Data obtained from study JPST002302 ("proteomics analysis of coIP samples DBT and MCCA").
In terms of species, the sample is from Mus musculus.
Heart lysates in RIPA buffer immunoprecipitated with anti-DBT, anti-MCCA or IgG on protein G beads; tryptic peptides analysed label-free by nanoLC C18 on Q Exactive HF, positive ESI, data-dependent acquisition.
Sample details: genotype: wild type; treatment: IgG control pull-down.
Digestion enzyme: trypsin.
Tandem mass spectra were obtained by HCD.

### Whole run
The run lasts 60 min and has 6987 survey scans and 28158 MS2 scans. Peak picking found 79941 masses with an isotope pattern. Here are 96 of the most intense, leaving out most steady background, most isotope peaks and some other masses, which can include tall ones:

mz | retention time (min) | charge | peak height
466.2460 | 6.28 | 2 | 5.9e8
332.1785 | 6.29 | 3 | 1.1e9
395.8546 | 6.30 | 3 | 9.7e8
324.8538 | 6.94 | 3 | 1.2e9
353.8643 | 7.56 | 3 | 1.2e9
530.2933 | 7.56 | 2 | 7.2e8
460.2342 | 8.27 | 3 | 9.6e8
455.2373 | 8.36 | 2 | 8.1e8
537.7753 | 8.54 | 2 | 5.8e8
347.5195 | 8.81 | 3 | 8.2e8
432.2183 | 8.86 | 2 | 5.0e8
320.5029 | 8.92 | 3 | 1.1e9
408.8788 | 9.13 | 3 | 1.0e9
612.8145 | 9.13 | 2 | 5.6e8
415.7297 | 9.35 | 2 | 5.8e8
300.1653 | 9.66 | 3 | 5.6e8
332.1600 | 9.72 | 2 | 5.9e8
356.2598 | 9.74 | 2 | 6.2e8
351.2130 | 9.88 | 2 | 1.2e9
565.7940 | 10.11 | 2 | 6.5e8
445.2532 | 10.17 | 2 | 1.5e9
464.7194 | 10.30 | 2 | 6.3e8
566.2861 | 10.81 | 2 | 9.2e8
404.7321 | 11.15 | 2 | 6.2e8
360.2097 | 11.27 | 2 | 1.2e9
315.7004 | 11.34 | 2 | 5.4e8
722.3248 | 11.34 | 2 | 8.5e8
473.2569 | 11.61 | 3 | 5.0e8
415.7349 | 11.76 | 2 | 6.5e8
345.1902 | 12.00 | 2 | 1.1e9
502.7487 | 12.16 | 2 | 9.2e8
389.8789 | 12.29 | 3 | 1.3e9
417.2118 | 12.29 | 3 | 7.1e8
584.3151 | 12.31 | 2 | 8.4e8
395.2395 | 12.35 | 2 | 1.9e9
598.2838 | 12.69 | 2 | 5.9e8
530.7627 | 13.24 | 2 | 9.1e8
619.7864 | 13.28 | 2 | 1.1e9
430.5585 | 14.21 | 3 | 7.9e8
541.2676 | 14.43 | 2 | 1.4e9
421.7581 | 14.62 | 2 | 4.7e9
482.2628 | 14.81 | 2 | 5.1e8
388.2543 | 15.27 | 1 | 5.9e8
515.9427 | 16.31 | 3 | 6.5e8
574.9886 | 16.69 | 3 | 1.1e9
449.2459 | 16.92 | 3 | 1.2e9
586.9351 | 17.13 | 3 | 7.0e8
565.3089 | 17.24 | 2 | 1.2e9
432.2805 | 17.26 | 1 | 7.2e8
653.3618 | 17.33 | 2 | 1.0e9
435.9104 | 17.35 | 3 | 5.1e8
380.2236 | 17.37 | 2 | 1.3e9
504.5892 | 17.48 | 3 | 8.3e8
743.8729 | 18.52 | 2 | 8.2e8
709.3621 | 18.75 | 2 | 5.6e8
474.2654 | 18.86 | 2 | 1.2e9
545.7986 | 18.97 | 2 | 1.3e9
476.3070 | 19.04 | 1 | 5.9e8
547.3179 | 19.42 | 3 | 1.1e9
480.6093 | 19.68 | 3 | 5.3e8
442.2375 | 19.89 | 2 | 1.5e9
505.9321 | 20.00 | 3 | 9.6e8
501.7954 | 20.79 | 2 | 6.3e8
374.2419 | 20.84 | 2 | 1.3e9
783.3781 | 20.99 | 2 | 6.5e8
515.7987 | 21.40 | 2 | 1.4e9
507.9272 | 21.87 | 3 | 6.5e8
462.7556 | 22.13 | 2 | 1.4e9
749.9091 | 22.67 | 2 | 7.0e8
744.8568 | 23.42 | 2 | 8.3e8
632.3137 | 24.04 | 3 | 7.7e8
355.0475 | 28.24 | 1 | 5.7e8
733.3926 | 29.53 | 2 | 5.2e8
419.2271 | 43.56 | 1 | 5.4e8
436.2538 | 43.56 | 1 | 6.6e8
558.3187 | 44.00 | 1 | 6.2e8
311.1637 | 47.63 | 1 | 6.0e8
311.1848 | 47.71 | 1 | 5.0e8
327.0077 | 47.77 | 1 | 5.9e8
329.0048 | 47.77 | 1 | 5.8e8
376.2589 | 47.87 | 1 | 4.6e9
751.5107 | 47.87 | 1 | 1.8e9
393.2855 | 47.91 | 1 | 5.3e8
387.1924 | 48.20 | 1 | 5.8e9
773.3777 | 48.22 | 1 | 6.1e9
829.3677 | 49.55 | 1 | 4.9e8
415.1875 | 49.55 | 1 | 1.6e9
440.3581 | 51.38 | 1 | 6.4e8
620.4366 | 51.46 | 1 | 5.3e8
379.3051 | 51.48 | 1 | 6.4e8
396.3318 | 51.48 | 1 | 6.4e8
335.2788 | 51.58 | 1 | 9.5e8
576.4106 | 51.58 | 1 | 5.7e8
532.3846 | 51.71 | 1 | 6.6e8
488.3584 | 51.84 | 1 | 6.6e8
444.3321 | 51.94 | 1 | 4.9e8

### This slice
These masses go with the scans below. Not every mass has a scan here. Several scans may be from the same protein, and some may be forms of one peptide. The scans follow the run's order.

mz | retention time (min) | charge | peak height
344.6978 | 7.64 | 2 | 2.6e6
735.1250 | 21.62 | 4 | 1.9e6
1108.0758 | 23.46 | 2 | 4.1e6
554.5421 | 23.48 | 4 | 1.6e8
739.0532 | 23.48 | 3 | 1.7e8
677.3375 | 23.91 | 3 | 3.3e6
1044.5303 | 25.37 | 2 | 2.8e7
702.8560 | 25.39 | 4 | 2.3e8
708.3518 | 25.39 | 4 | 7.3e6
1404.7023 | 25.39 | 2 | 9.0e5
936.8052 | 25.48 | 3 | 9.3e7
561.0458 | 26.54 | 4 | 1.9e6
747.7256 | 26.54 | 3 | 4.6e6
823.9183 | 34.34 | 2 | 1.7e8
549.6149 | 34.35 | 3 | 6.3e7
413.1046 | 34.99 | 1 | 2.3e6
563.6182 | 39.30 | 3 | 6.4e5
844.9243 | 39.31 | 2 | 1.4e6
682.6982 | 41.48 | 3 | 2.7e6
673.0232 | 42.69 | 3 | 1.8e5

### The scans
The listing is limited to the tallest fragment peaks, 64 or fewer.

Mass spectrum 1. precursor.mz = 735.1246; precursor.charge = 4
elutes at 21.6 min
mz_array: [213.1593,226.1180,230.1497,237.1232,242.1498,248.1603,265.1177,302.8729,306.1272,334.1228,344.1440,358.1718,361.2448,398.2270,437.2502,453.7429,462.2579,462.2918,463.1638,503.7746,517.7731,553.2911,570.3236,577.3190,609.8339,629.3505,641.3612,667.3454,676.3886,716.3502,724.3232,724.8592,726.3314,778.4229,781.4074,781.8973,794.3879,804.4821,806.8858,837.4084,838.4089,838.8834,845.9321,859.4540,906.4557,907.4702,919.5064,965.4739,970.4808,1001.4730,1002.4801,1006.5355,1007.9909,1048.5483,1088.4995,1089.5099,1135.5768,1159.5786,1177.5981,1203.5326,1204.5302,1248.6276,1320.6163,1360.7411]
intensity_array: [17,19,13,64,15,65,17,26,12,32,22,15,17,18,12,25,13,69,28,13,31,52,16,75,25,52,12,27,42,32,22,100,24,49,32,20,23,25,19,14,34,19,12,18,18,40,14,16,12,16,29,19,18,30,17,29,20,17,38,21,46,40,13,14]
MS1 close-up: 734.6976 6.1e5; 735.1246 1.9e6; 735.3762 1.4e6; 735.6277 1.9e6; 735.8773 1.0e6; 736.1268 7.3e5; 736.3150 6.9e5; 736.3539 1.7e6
What each peak is: {"y2-H2O": 230.1497, "int LQ": 242.1498, "y2": 248.1603, "int LDD": 344.1440, "y3": 361.2448, "b8++": 453.7429, "y4": 462.2918, "b9++": 517.7731, "b10++": 553.2911, "b5": 570.3236, "y5": 577.3190, "b11++": 609.8339, "b6": 641.3612, "b12++": 667.3454, "y6": 676.3886, "b13-NH3++": 716.3502, "b13++": 724.8592, "b7": 778.4229, "b14++": 781.4074, "y14-NH3++": 794.3879, "y7": 804.4821, "y8": 919.5064, "b18-NH3++": 1001.4730, "y18-NH3++": 1007.9909, "y9": 1048.5483, "y10-H2O": 1159.5786, "y10": 1177.5981, "y11": 1248.6276}
Proposed peptides:
1) KALQEAHQQALDDLQAEEDKVN[+0.9840]TLTK [99%]
Protein: Myosin-6 (Myh6, Q02566) (or a close relative)

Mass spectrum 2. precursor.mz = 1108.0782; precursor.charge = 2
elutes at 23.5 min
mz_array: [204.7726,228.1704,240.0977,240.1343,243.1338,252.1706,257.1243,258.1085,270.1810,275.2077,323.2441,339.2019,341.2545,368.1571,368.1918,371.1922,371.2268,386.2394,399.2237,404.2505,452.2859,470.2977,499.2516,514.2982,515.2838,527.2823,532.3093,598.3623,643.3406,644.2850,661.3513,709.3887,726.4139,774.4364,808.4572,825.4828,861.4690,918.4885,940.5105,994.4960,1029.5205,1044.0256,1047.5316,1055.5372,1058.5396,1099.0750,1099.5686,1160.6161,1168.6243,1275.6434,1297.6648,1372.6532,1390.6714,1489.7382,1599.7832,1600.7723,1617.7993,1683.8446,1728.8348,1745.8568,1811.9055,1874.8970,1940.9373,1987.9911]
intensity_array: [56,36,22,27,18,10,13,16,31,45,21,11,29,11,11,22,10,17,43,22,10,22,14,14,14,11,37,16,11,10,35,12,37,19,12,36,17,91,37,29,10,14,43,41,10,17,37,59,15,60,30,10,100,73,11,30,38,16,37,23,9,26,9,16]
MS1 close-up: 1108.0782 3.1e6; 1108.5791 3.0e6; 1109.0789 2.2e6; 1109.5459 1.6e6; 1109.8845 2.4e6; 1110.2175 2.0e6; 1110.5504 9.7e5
What each peak is: {"b2": 228.1704, "int EQ-H2O": 240.0977, "int LE": 243.1338, "int QQ": 257.1243, "int EQ": 258.1085, "y2": 275.2077, "b3-H2O": 323.2441, "b3": 341.2545, "int LEQ": 371.1922, "int KLE": 371.2268, "y3-H2O": 386.2394, "y3": 404.2505, "b4-H2O": 452.2859, "b4": 470.2977, "int LEQQ": 499.2516, "y4-H2O": 514.2982, "y4-NH3": 515.2838, "y4": 532.3093, "b5": 598.3623, "y5-H2O": 643.3406, "y5": 661.3513, "b6-NH3": 709.3887, "b6": 726.4139, "y6": 774.4364, "b7-NH3": 808.4572, "b7": 825.4828, "y7": 861.4690, "y8": 918.4885, "b8": 940.5105, "y17++": 994.4960, "y9-H2O": 1029.5205, "y9": 1047.5316, "b9": 1055.5372, "y18++": 1058.5396, "parent-H2O++": 1099.0750, "parent-NH3++": 1099.5686, "y10": 1160.6161, "b10": 1168.6243, "y11": 1275.6434, "b11": 1297.6648, "y12-H2O": 1372.6532, "y12": 1390.6714, "y13": 1489.7382, "y14-H2O": 1599.7832, "y14-NH3": 1600.7723, "y14": 1617.7993, "b15": 1683.8446, "y15-NH3": 1728.8348, "y15": 1745.8568, "b16": 1811.9055, "y16": 1874.8970, "b17": 1940.9373, "y17": 1987.9911}
Proposed peptides:
1) VKLEQQVDDLEGSLEQEKK [99%]
Protein: Myosin-6 (Myh6, Q02566) (or a close relative)

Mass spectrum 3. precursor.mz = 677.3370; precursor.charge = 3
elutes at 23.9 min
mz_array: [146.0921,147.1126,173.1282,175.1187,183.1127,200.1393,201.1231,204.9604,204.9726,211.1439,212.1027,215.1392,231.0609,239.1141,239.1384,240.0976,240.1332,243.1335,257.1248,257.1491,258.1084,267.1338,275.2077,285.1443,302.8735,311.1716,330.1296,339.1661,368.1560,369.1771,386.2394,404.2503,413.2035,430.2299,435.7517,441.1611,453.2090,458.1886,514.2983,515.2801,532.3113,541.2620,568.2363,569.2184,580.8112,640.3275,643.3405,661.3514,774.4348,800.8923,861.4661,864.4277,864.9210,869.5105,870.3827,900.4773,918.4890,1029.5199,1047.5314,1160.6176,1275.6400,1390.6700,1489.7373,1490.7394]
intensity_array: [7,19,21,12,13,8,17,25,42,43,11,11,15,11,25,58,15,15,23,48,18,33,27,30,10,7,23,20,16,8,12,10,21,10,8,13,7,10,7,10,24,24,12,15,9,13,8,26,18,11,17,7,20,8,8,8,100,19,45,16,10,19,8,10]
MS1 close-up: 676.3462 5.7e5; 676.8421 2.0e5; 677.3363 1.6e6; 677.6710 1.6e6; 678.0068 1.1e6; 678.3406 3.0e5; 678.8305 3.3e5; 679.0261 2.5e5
Compared with scan 2, this peptide measures about 185.15 Da lighter. Recurring here: scan 2's y6, y7, y8, y9, y10, y11, y12 and y13. Moved by the same mass: scan 2's b4 to 285.1443 (b2 here), b5 to 413.2035 (b3 here), b6 to 541.2620 (b4 here), b7 to 640.3275 (b5 here), b9 to 870.3827 (b7 here).
What each peak is: {"y1": 147.1126, "int SL-CO": 173.1282, "int SL-H2O": 183.1127, "int SL": 201.1231, "int LE-CO": 215.1392, "int DD": 231.0609, "int EQ-H2O": 240.0976, "int LE": 243.1335, "int QQ": 257.1248, "a2": 257.1491, "int EQ": 258.1084, "b2-H2O": 267.1338, "y2": 275.2077, "b2": 285.1443, "int VDD": 330.1296, "y3-H2O": 386.2394, "y3": 404.2503, "b3": 413.2035, "int QVDD": 458.1886, "y4-H2O": 514.2983, "y4-NH3": 515.2801, "y4": 532.3113, "b4": 541.2620, "y10++": 580.8112, "b5": 640.3275, "y5-H2O": 643.3405, "y5": 661.3514, "y6": 774.4348, "y14-NH3++": 800.8923, "y7": 861.4661, "y15-H2O++": 864.4277, "y15-NH3++": 864.9210, "b7": 870.3827, "y8-H2O": 900.4773, "y8": 918.4890, "y9-H2O": 1029.5199, "y9": 1047.5314, "y10": 1160.6176, "y11": 1275.6400, "y12": 1390.6700, "y13": 1489.7373, "y13 13C": 1490.7394}
Proposed peptides:
1) [+42.0106]-LEQQVDDLEGSLEQEKK [90%]
Protein: Myosin-6 (Myh6, Q02566) (or a close relative)

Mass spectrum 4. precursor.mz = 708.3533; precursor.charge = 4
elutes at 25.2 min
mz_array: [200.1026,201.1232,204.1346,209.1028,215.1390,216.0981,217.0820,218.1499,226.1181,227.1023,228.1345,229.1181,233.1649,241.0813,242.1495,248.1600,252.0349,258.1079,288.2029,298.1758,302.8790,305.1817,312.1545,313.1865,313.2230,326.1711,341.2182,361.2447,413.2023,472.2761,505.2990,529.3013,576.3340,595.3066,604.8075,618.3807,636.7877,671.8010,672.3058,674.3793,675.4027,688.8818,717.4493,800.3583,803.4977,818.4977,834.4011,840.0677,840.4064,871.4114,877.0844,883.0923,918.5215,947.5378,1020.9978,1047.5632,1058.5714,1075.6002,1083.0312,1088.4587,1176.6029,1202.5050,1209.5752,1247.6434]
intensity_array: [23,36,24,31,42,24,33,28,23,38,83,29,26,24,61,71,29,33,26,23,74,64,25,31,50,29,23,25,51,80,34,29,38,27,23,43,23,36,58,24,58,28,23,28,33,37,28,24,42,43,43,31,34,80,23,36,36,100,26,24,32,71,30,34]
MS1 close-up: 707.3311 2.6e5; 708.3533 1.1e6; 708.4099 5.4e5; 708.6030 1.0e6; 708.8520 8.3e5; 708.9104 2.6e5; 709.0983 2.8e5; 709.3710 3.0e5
What each peak is: {"y2": 248.1600, "b3": 313.1865, "y3": 361.2447, "y5": 576.3340, "b12++": 671.8010, "b6": 672.3058, "y6": 675.4027, "b7": 800.3583, "y7": 803.4977, "y22+++": 840.0677, "y22+++ 13C": 840.4064, "y8": 918.5215, "y9": 1047.5632, "y10": 1176.6029, "y11": 1247.6434}
Proposed peptides:
1) ALQEAHQQALDDLQAEEDKVNTLTK, carrying a sodium ion in place of a proton (+21.982 Da) at an undetermined site [90%]
Protein: Myosin-6 (Myh6, Q02566) (or a close relative)

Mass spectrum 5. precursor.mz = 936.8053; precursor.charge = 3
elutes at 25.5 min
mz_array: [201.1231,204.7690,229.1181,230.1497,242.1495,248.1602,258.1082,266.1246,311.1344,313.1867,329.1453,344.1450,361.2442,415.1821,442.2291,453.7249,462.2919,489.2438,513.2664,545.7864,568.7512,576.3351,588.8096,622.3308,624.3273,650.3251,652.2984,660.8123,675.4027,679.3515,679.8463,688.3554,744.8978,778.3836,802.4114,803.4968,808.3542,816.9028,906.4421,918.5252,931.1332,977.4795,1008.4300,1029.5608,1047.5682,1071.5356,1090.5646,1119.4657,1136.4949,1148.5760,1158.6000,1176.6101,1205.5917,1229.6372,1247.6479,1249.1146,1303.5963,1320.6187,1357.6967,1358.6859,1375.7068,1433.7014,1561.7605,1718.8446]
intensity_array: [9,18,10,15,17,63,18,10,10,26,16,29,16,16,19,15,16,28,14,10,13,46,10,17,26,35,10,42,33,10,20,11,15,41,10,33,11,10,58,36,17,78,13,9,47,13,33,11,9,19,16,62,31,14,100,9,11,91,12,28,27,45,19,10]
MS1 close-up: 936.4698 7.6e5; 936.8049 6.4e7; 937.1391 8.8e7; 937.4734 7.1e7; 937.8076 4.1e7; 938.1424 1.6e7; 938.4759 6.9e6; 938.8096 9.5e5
Against scan 4, the neutral mass is about 21.99 Da lighter. Shared peaks include that scan's y3, y5, y6, y7, y8, y9, y10 and y11. Shifted by that mass, divided by the ion's charge: that scan's b6 to 650.3251, b7 to 778.3836, b12++ to 660.8123.
What each peak is: {"int LD-CO": 201.1231, "int LD": 229.1181, "y2-H2O": 230.1497, "int LQ": 242.1495, "y2": 248.1602, "int QE": 258.1082, "int HQ": 266.1246, "int QEA-H2O": 311.1344, "b3": 313.1867, "int QEA": 329.1453, "int LDD": 344.1450, "y3": 361.2442, "int ALDD": 415.1821, "b4": 442.2291, "b8++": 453.7249, "y4": 462.2919, "b9++": 489.2438, "b5": 513.2664, "b10++": 545.7864, "y5": 576.3351, "y10++": 588.8096, "a6": 622.3308, "y11++": 624.3273, "b6": 650.3251, "b12-NH3++": 652.2984, "b12++": 660.8123, "y6": 675.4027, "y12-H2O++": 679.3515, "y12-NH3++": 679.8463, "y12++": 688.3554, "y13++": 744.8978, "b7": 778.3836, "y14++": 802.4114, "y7": 803.4968, "b15++": 816.9028, "b8": 906.4421, "y8": 918.5252, "parent-NH3+++": 931.1332, "b9": 977.4795, "y9-H2O": 1029.5608, "y9": 1047.5682, "y19-NH3++": 1071.5356, "b10": 1090.5646, "y20++": 1148.5760, "y10-H2O": 1158.6000, "y10": 1176.6101, "b11": 1205.5917, "y11-H2O": 1229.6372, "y11": 1247.6479, "b12-NH3": 1303.5963, "b12": 1320.6187, "y12-H2O": 1357.6967, "y12-NH3": 1358.6859, "y12": 1375.7068, "b13": 1433.7014, "b14": 1561.7605, "y15": 1718.8446}
Proposed peptides:
1) ALQEAHQQALDDLQAEEDKVNTLTK [99%]
Protein: Myosin-6 (Myh6, Q02566) (or a close relative)

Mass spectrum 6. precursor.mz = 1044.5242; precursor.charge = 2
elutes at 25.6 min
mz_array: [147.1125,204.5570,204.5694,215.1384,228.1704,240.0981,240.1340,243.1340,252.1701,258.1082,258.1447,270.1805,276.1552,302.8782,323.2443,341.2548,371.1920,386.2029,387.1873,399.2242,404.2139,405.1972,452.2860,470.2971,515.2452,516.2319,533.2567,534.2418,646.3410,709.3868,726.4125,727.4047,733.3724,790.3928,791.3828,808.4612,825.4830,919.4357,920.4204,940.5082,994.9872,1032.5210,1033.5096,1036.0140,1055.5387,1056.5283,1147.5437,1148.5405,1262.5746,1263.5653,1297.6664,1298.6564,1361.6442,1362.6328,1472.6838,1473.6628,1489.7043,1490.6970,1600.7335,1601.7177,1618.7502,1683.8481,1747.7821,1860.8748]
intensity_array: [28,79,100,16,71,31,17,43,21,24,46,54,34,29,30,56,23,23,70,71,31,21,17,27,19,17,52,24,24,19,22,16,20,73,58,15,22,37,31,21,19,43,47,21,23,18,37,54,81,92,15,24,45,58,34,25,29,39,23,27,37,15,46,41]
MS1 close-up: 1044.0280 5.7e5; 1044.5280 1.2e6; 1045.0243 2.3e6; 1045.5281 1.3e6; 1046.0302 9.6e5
What each peak is: no assignments
Proposed peptides: no reliable match

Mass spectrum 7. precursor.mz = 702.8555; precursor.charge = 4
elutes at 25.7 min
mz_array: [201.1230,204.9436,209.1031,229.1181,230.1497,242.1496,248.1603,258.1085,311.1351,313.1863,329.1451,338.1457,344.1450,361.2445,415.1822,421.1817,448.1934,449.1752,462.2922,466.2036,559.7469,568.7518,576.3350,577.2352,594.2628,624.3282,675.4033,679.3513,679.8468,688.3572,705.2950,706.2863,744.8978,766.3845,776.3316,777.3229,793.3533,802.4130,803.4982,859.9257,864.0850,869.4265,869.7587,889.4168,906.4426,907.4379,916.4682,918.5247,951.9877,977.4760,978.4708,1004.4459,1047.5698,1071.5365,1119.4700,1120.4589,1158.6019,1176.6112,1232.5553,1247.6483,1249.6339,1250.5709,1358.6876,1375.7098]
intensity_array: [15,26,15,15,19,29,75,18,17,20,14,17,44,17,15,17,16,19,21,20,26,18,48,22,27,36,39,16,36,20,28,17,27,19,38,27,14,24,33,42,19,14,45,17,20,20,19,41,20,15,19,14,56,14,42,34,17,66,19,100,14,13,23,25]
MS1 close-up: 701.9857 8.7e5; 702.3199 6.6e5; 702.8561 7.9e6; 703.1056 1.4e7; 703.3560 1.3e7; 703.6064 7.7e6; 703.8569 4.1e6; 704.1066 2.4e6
Same neutral mass as scan 5, in a different charge state and at about the same time. Shared peaks include scan 5's y9, y10, y11, y11++, y12, y12++, y13++ and y14++.
What each peak is: {"int LD-CO": 201.1230, "int AH": 209.1031, "int LD": 229.1181, "y2-H2O": 230.1497, "int LQ": 242.1496, "y2": 248.1603, "int QE": 258.1085, "int QEA-H2O": 311.1351, "b3": 313.1863, "int QEA": 329.1451, "int EAH": 338.1457, "int LDD": 344.1450, "y3": 361.2445, "int ALDD": 415.1822, "y4": 462.2922, "int QEAH": 466.2036, "y5": 576.3350, "y11++": 624.3282, "y6": 675.4033, "y12-H2O++": 679.3513, "y12-NH3++": 679.8468, "y12++": 688.3572, "y13++": 744.8978, "y14++": 802.4130, "y7": 803.4982, "y15++": 859.9257, "b8-NH3": 889.4168, "b8": 906.4426, "b8 13C": 907.4379, "y16++": 916.4682, "y8": 918.5247, "y17++": 951.9877, "b9": 977.4760, "y9": 1047.5698, "y19-NH3++": 1071.5365, "y10-H2O": 1158.6019, "y10": 1176.6112, "y11": 1247.6483, "y12-NH3": 1358.6876, "y12": 1375.7098}
Proposed peptides:
1) ALQEAHQQALDDLQAEEDKVNTLTK [99%]
Protein: Myosin-6 (Myh6, Q02566) (or a close relative)

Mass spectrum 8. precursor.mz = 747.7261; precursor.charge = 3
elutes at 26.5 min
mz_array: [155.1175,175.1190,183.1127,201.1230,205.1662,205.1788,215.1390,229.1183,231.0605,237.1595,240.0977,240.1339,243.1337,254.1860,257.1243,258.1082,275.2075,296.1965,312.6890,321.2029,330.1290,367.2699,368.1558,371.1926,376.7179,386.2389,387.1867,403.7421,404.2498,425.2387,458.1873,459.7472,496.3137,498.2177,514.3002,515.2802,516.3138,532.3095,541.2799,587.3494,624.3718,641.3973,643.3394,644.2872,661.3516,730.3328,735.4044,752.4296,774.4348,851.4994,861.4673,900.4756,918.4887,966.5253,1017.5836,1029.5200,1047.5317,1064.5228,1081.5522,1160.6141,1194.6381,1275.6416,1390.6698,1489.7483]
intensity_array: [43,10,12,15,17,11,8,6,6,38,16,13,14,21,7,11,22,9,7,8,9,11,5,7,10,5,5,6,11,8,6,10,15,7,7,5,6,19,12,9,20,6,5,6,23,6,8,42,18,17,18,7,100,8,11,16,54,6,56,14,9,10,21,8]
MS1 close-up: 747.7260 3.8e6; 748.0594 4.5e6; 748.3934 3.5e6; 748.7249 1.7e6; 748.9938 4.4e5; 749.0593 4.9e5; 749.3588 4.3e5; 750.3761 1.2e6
Against scan 2, the neutral mass is about 26.01 Da heavier. Shared peaks include scan 2's y6, y7, y8, y9, y10, y11, y12 and y13. Shifted by that mass: scan 2's b2 to 254.1860, b3 to 367.2699, b4 to 496.3137, b5 to 624.3718, b6 to 752.4296.
What each peak is: {"int SL-H2O": 183.1127, "int SL": 201.1230, "int LE-CO": 215.1390, "int DL": 229.1183, "int DD": 231.0605, "b2-NH3": 237.1595, "int EQ-H2O": 240.0977, "int LE": 243.1337, "b2": 254.1860, "int QQ": 257.1243, "int EQ": 258.1082, "y2": 275.2075, "b5++": 312.6890, "int VDD": 330.1290, "b3": 367.2699, "int LEQ": 371.1926, "b6++": 376.7179, "y3-H2O": 386.2389, "int LEGS": 387.1867, "y3": 404.2498, "int QVDD": 458.1873, "y8++": 459.7472, "b4": 496.3137, "y4-H2O": 514.3002, "y4-NH3": 515.2802, "y4": 532.3095, "b9++": 541.2799, "b5": 624.3718, "y5-H2O": 643.3394, "y5": 661.3516, "b6-NH3": 735.4044, "b6": 752.4296, "y6": 774.4348, "b7": 851.4994, "y7": 861.4673, "y8-H2O": 900.4756, "y8": 918.4887, "b8": 966.5253, "y9-H2O": 1029.5200, "y9": 1047.5317, "b9-NH3": 1064.5228, "b9": 1081.5522, "y10": 1160.6141, "b10": 1194.6381, "y11": 1275.6416, "y12": 1390.6698, "y13": 1489.7483}
Proposed peptides:
1) [+26.0157]-VKLEQQVDDLEGSLEQEKK [90%]
Protein: Myosin-6 (Myh6, Q02566) (or a close relative)

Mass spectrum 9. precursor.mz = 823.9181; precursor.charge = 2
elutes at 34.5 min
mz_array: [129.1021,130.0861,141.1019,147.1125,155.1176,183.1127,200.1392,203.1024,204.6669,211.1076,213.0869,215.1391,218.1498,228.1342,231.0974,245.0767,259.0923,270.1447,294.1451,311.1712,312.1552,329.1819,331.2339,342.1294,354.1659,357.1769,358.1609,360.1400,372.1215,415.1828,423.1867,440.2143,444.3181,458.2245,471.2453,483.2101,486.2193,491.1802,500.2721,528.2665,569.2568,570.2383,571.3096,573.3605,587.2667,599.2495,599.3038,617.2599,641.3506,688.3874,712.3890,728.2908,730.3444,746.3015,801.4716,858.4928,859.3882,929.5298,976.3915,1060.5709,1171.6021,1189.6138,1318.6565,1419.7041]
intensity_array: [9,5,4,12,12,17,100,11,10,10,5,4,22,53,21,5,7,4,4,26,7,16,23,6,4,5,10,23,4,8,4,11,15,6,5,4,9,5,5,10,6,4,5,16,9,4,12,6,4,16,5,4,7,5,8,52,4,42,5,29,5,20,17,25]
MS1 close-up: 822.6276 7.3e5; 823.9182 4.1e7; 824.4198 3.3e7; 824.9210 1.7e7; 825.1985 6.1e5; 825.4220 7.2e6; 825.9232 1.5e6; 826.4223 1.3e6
What each peak is: {"y1-H2O": 129.1021, "y1-NH3": 130.0861, "y1": 147.1125, "a2": 200.1392, "int TE-CO": 203.1024, "b2-NH3": 211.1076, "int TE-H2O": 213.0869, "int LT": 215.1391, "y2": 218.1498, "b2": 228.1342, "int TE": 231.0974, "int DE": 245.0767, "int EE": 259.0923, "b3-H2O": 311.1712, "b3-NH3": 312.1552, "b3": 329.1819, "y3": 331.2339, "int TEE-H2O": 342.1294, "int AGLD": 357.1769, "int LDE": 358.1609, "int TEE": 360.1400, "int GLDE": 415.1828, "b4-H2O": 440.2143, "y4": 444.3181, "b4": 458.2245, "int LDEI": 471.2453, "int TEEM": 491.1802, "b5-H2O": 569.2568, "b5-NH3": 570.2383, "y5": 573.3605, "b5": 587.2667, "y6": 688.3874, "y7": 801.4716, "y8": 858.4928, "y9": 929.5298, "y10": 1060.5709, "y11-H2O": 1171.6021, "y11": 1189.6138, "y12": 1318.6565, "y13": 1419.7041}
Proposed peptides:
1) NLTEEMAGLDEIIAK [99%]
Protein: Myosin-6 (Myh6, Q02566)

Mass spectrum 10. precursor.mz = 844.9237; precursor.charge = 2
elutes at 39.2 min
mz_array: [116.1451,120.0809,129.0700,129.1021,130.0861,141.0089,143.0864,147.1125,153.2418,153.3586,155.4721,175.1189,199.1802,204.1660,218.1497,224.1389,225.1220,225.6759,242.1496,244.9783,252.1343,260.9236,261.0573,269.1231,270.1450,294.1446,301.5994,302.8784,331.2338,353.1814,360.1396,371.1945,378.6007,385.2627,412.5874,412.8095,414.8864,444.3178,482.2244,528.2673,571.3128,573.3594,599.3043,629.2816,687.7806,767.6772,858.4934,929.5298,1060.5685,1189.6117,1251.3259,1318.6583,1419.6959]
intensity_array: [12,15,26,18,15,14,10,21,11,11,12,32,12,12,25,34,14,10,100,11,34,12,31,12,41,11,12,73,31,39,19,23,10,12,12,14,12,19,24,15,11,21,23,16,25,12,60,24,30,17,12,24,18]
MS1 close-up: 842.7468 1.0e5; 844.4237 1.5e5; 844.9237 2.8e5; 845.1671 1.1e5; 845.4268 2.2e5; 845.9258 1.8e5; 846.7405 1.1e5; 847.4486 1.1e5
Against scan 9, the neutral mass is about 42.01 Da heavier. The peaks in common include scan 9's y4, y5, y8, y9, y10, y11, y12 and y13. Shifted by that mass: that scan's b2 to 270.1450, b3 to 371.1945, b5 to 629.2816.
What each peak is: {"y1-H2O": 129.1021, "y1-NH3": 130.0861, "y1": 147.1125, "y2": 218.1497, "a2": 242.1496, "b2-H2O": 252.1343, "b2": 270.1450, "y3": 331.2338, "b3-H2O": 353.1814, "int TEE": 360.1396, "b3": 371.1945, "y4": 444.3178, "b4-H2O": 482.2244, "y5": 573.3594, "b5": 629.2816, "y8": 858.4934, "y9": 929.5298, "y10": 1060.5685, "y11": 1189.6117, "y12": 1318.6583, "y13": 1419.6959}
Proposed peptides:
1) [+42.0106]-NLTEEMAGLDEIIAK [85%]
2) none of these [15%]
Protein: Myosin-6 (Myh6, Q02566)

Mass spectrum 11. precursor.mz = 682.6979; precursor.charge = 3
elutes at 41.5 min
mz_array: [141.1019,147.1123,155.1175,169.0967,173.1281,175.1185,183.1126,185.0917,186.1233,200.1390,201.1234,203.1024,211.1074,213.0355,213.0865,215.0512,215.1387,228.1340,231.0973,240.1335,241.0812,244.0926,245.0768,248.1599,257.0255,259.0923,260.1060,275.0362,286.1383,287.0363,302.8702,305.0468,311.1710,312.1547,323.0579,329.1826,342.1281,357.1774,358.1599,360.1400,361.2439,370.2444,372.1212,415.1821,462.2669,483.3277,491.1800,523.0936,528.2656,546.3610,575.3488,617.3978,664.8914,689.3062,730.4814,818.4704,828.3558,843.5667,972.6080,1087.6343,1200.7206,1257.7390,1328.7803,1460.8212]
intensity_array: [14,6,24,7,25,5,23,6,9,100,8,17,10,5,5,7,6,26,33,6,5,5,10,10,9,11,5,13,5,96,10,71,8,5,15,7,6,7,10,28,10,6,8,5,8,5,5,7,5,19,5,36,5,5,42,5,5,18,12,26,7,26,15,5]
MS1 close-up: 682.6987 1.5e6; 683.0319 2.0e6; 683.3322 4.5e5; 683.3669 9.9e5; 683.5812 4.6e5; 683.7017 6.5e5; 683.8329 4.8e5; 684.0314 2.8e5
Relative to scan 9, the neutral mass is about 399.25 Da heavier. The peaks in common include that scan's b2, b3 and y1. Moved by the same mass: scan 9's y2 to 617.3978 (y5 here), y3 to 730.4814 (y6 here), y4 to 843.5667 (y7 here), y5 to 972.6080 (y8 here), y6 to 1087.6343 (y9 here).
What each peak is: {"y1": 147.1123, "a2": 200.1390, "int TE-CO": 203.1024, "b2-NH3": 211.1074, "int TE-H2O": 213.0865, "int LT": 215.1387, "b2": 228.1340, "int TE": 231.0973, "int EE-H2O": 241.0812, "int DE": 245.0768, "y2": 248.1599, "int EE": 259.0923, "int MAG": 260.1060, "int GLD": 286.1383, "b3-H2O": 311.1710, "b3-NH3": 312.1547, "b3": 329.1826, "int TEE-H2O": 342.1281, "int AGLD": 357.1774, "int LDE": 358.1599, "int TEE": 360.1400, "y3": 361.2439, "int IAK[+57.0215]": 370.2444, "int GLDE": 415.1821, "int IIAK[+57.0215]": 483.3277, "int TEEM": 491.1800, "y4": 546.3610, "y5": 617.3978, "y12++": 664.8914, "y6": 730.4814, "b8-H2O": 828.3558, "y7": 843.5667, "y8": 972.6080, "y9": 1087.6343, "y10": 1200.7206, "y11": 1257.7390, "y12": 1328.7803}
Proposed peptides:
1) NLTEEMAGLDEIIAK[+57.0215]LTK [90%]
Protein: Myosin-6 (Myh6, Q02566)

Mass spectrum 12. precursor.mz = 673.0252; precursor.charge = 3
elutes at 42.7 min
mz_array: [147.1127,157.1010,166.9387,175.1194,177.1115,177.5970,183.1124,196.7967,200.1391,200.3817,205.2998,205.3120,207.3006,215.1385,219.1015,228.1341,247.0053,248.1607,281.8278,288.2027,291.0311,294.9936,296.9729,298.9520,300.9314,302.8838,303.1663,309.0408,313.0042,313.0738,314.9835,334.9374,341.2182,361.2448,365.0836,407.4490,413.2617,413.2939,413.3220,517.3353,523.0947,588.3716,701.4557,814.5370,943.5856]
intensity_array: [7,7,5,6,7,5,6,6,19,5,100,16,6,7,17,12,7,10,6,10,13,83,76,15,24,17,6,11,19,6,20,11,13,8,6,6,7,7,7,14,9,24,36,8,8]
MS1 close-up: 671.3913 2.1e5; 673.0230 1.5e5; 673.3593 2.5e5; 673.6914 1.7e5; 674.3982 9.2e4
Against scan 11, the neutral mass is about 29.02 Da lighter. The peaks in common include that scan's b2, y1, y2 and y3. Shifted by that mass: scan 11's y4 to 517.3353, y5 to 588.3716, y6 to 701.4557, y7 to 814.5370, y8 to 943.5856.
What each peak is: {"y1": 147.1127, "a2": 200.1391, "b2": 228.1341, "y2": 248.1607, "int IAK[+27.9949]": 341.2182, "y3": 361.2448, "y4": 517.3353, "y5": 588.3716, "y6": 701.4557, "y7": 814.5370, "y8": 943.5856}
Proposed peptides:
1) NLTEEMAGLDEIIAK[+27.9949]LTK [90%]
Protein: Myosin-6 (Myh6, Q02566)

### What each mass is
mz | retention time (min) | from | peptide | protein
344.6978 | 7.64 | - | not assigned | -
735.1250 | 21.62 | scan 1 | KALQEAHQQALDDLQAEEDKVN[+0.9840]TLTK | Myh6 (or a close relative)
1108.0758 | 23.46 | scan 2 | VKLEQQVDDLEGSLEQEKK | Myh6 (or a close relative)
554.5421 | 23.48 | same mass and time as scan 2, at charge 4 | VKLEQQVDDLEGSLEQEKK | Myh6 (or a close relative)
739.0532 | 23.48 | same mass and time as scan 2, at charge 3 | VKLEQQVDDLEGSLEQEKK | Myh6 (or a close relative)
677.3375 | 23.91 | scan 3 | [+42.0106]-LEQQVDDLEGSLEQEKK | Myh6 (or a close relative)
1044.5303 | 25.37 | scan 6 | not assigned | -
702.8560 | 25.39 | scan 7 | ALQEAHQQALDDLQAEEDKVNTLTK | Myh6 (or a close relative)
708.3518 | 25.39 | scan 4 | ALQEAHQQALDDLQAEEDKVNTLTK with a sodium ion in place of a proton (+21.982 Da) (unlocalised) | Myh6 (or a close relative)
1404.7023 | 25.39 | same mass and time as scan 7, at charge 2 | ALQEAHQQALDDLQAEEDKVNTLTK | Myh6 (or a close relative)
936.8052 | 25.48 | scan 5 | ALQEAHQQALDDLQAEEDKVNTLTK | Myh6 (or a close relative)
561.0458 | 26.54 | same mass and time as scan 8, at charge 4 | [+26.0157]-VKLEQQVDDLEGSLEQEKK | Myh6 (or a close relative)
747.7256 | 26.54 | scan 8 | [+26.0157]-VKLEQQVDDLEGSLEQEKK | Myh6 (or a close relative)
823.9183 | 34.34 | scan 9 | NLTEEMAGLDEIIAK | Myh6
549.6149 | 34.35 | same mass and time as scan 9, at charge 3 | NLTEEMAGLDEIIAK | Myh6
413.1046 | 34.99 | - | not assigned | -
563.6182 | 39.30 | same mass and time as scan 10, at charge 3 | [+42.0106]-NLTEEMAGLDEIIAK | Myh6
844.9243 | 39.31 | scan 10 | [+42.0106]-NLTEEMAGLDEIIAK | Myh6
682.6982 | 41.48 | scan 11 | NLTEEMAGLDEIIAK[+57.0215]LTK | Myh6
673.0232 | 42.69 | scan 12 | NLTEEMAGLDEIIAK[+27.9949]LTK | Myh6

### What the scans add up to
- Scans 1, 2, 3, 4, 5, 7, 8, 9, 10, 11 and 12: 6 peptides of Myosin-6 (Myh6, Q02566). These scans cover residues 979-996, 999-1024 and 1027-1045 of its 1938 residues. 4 of the peptides could also come from a close relative.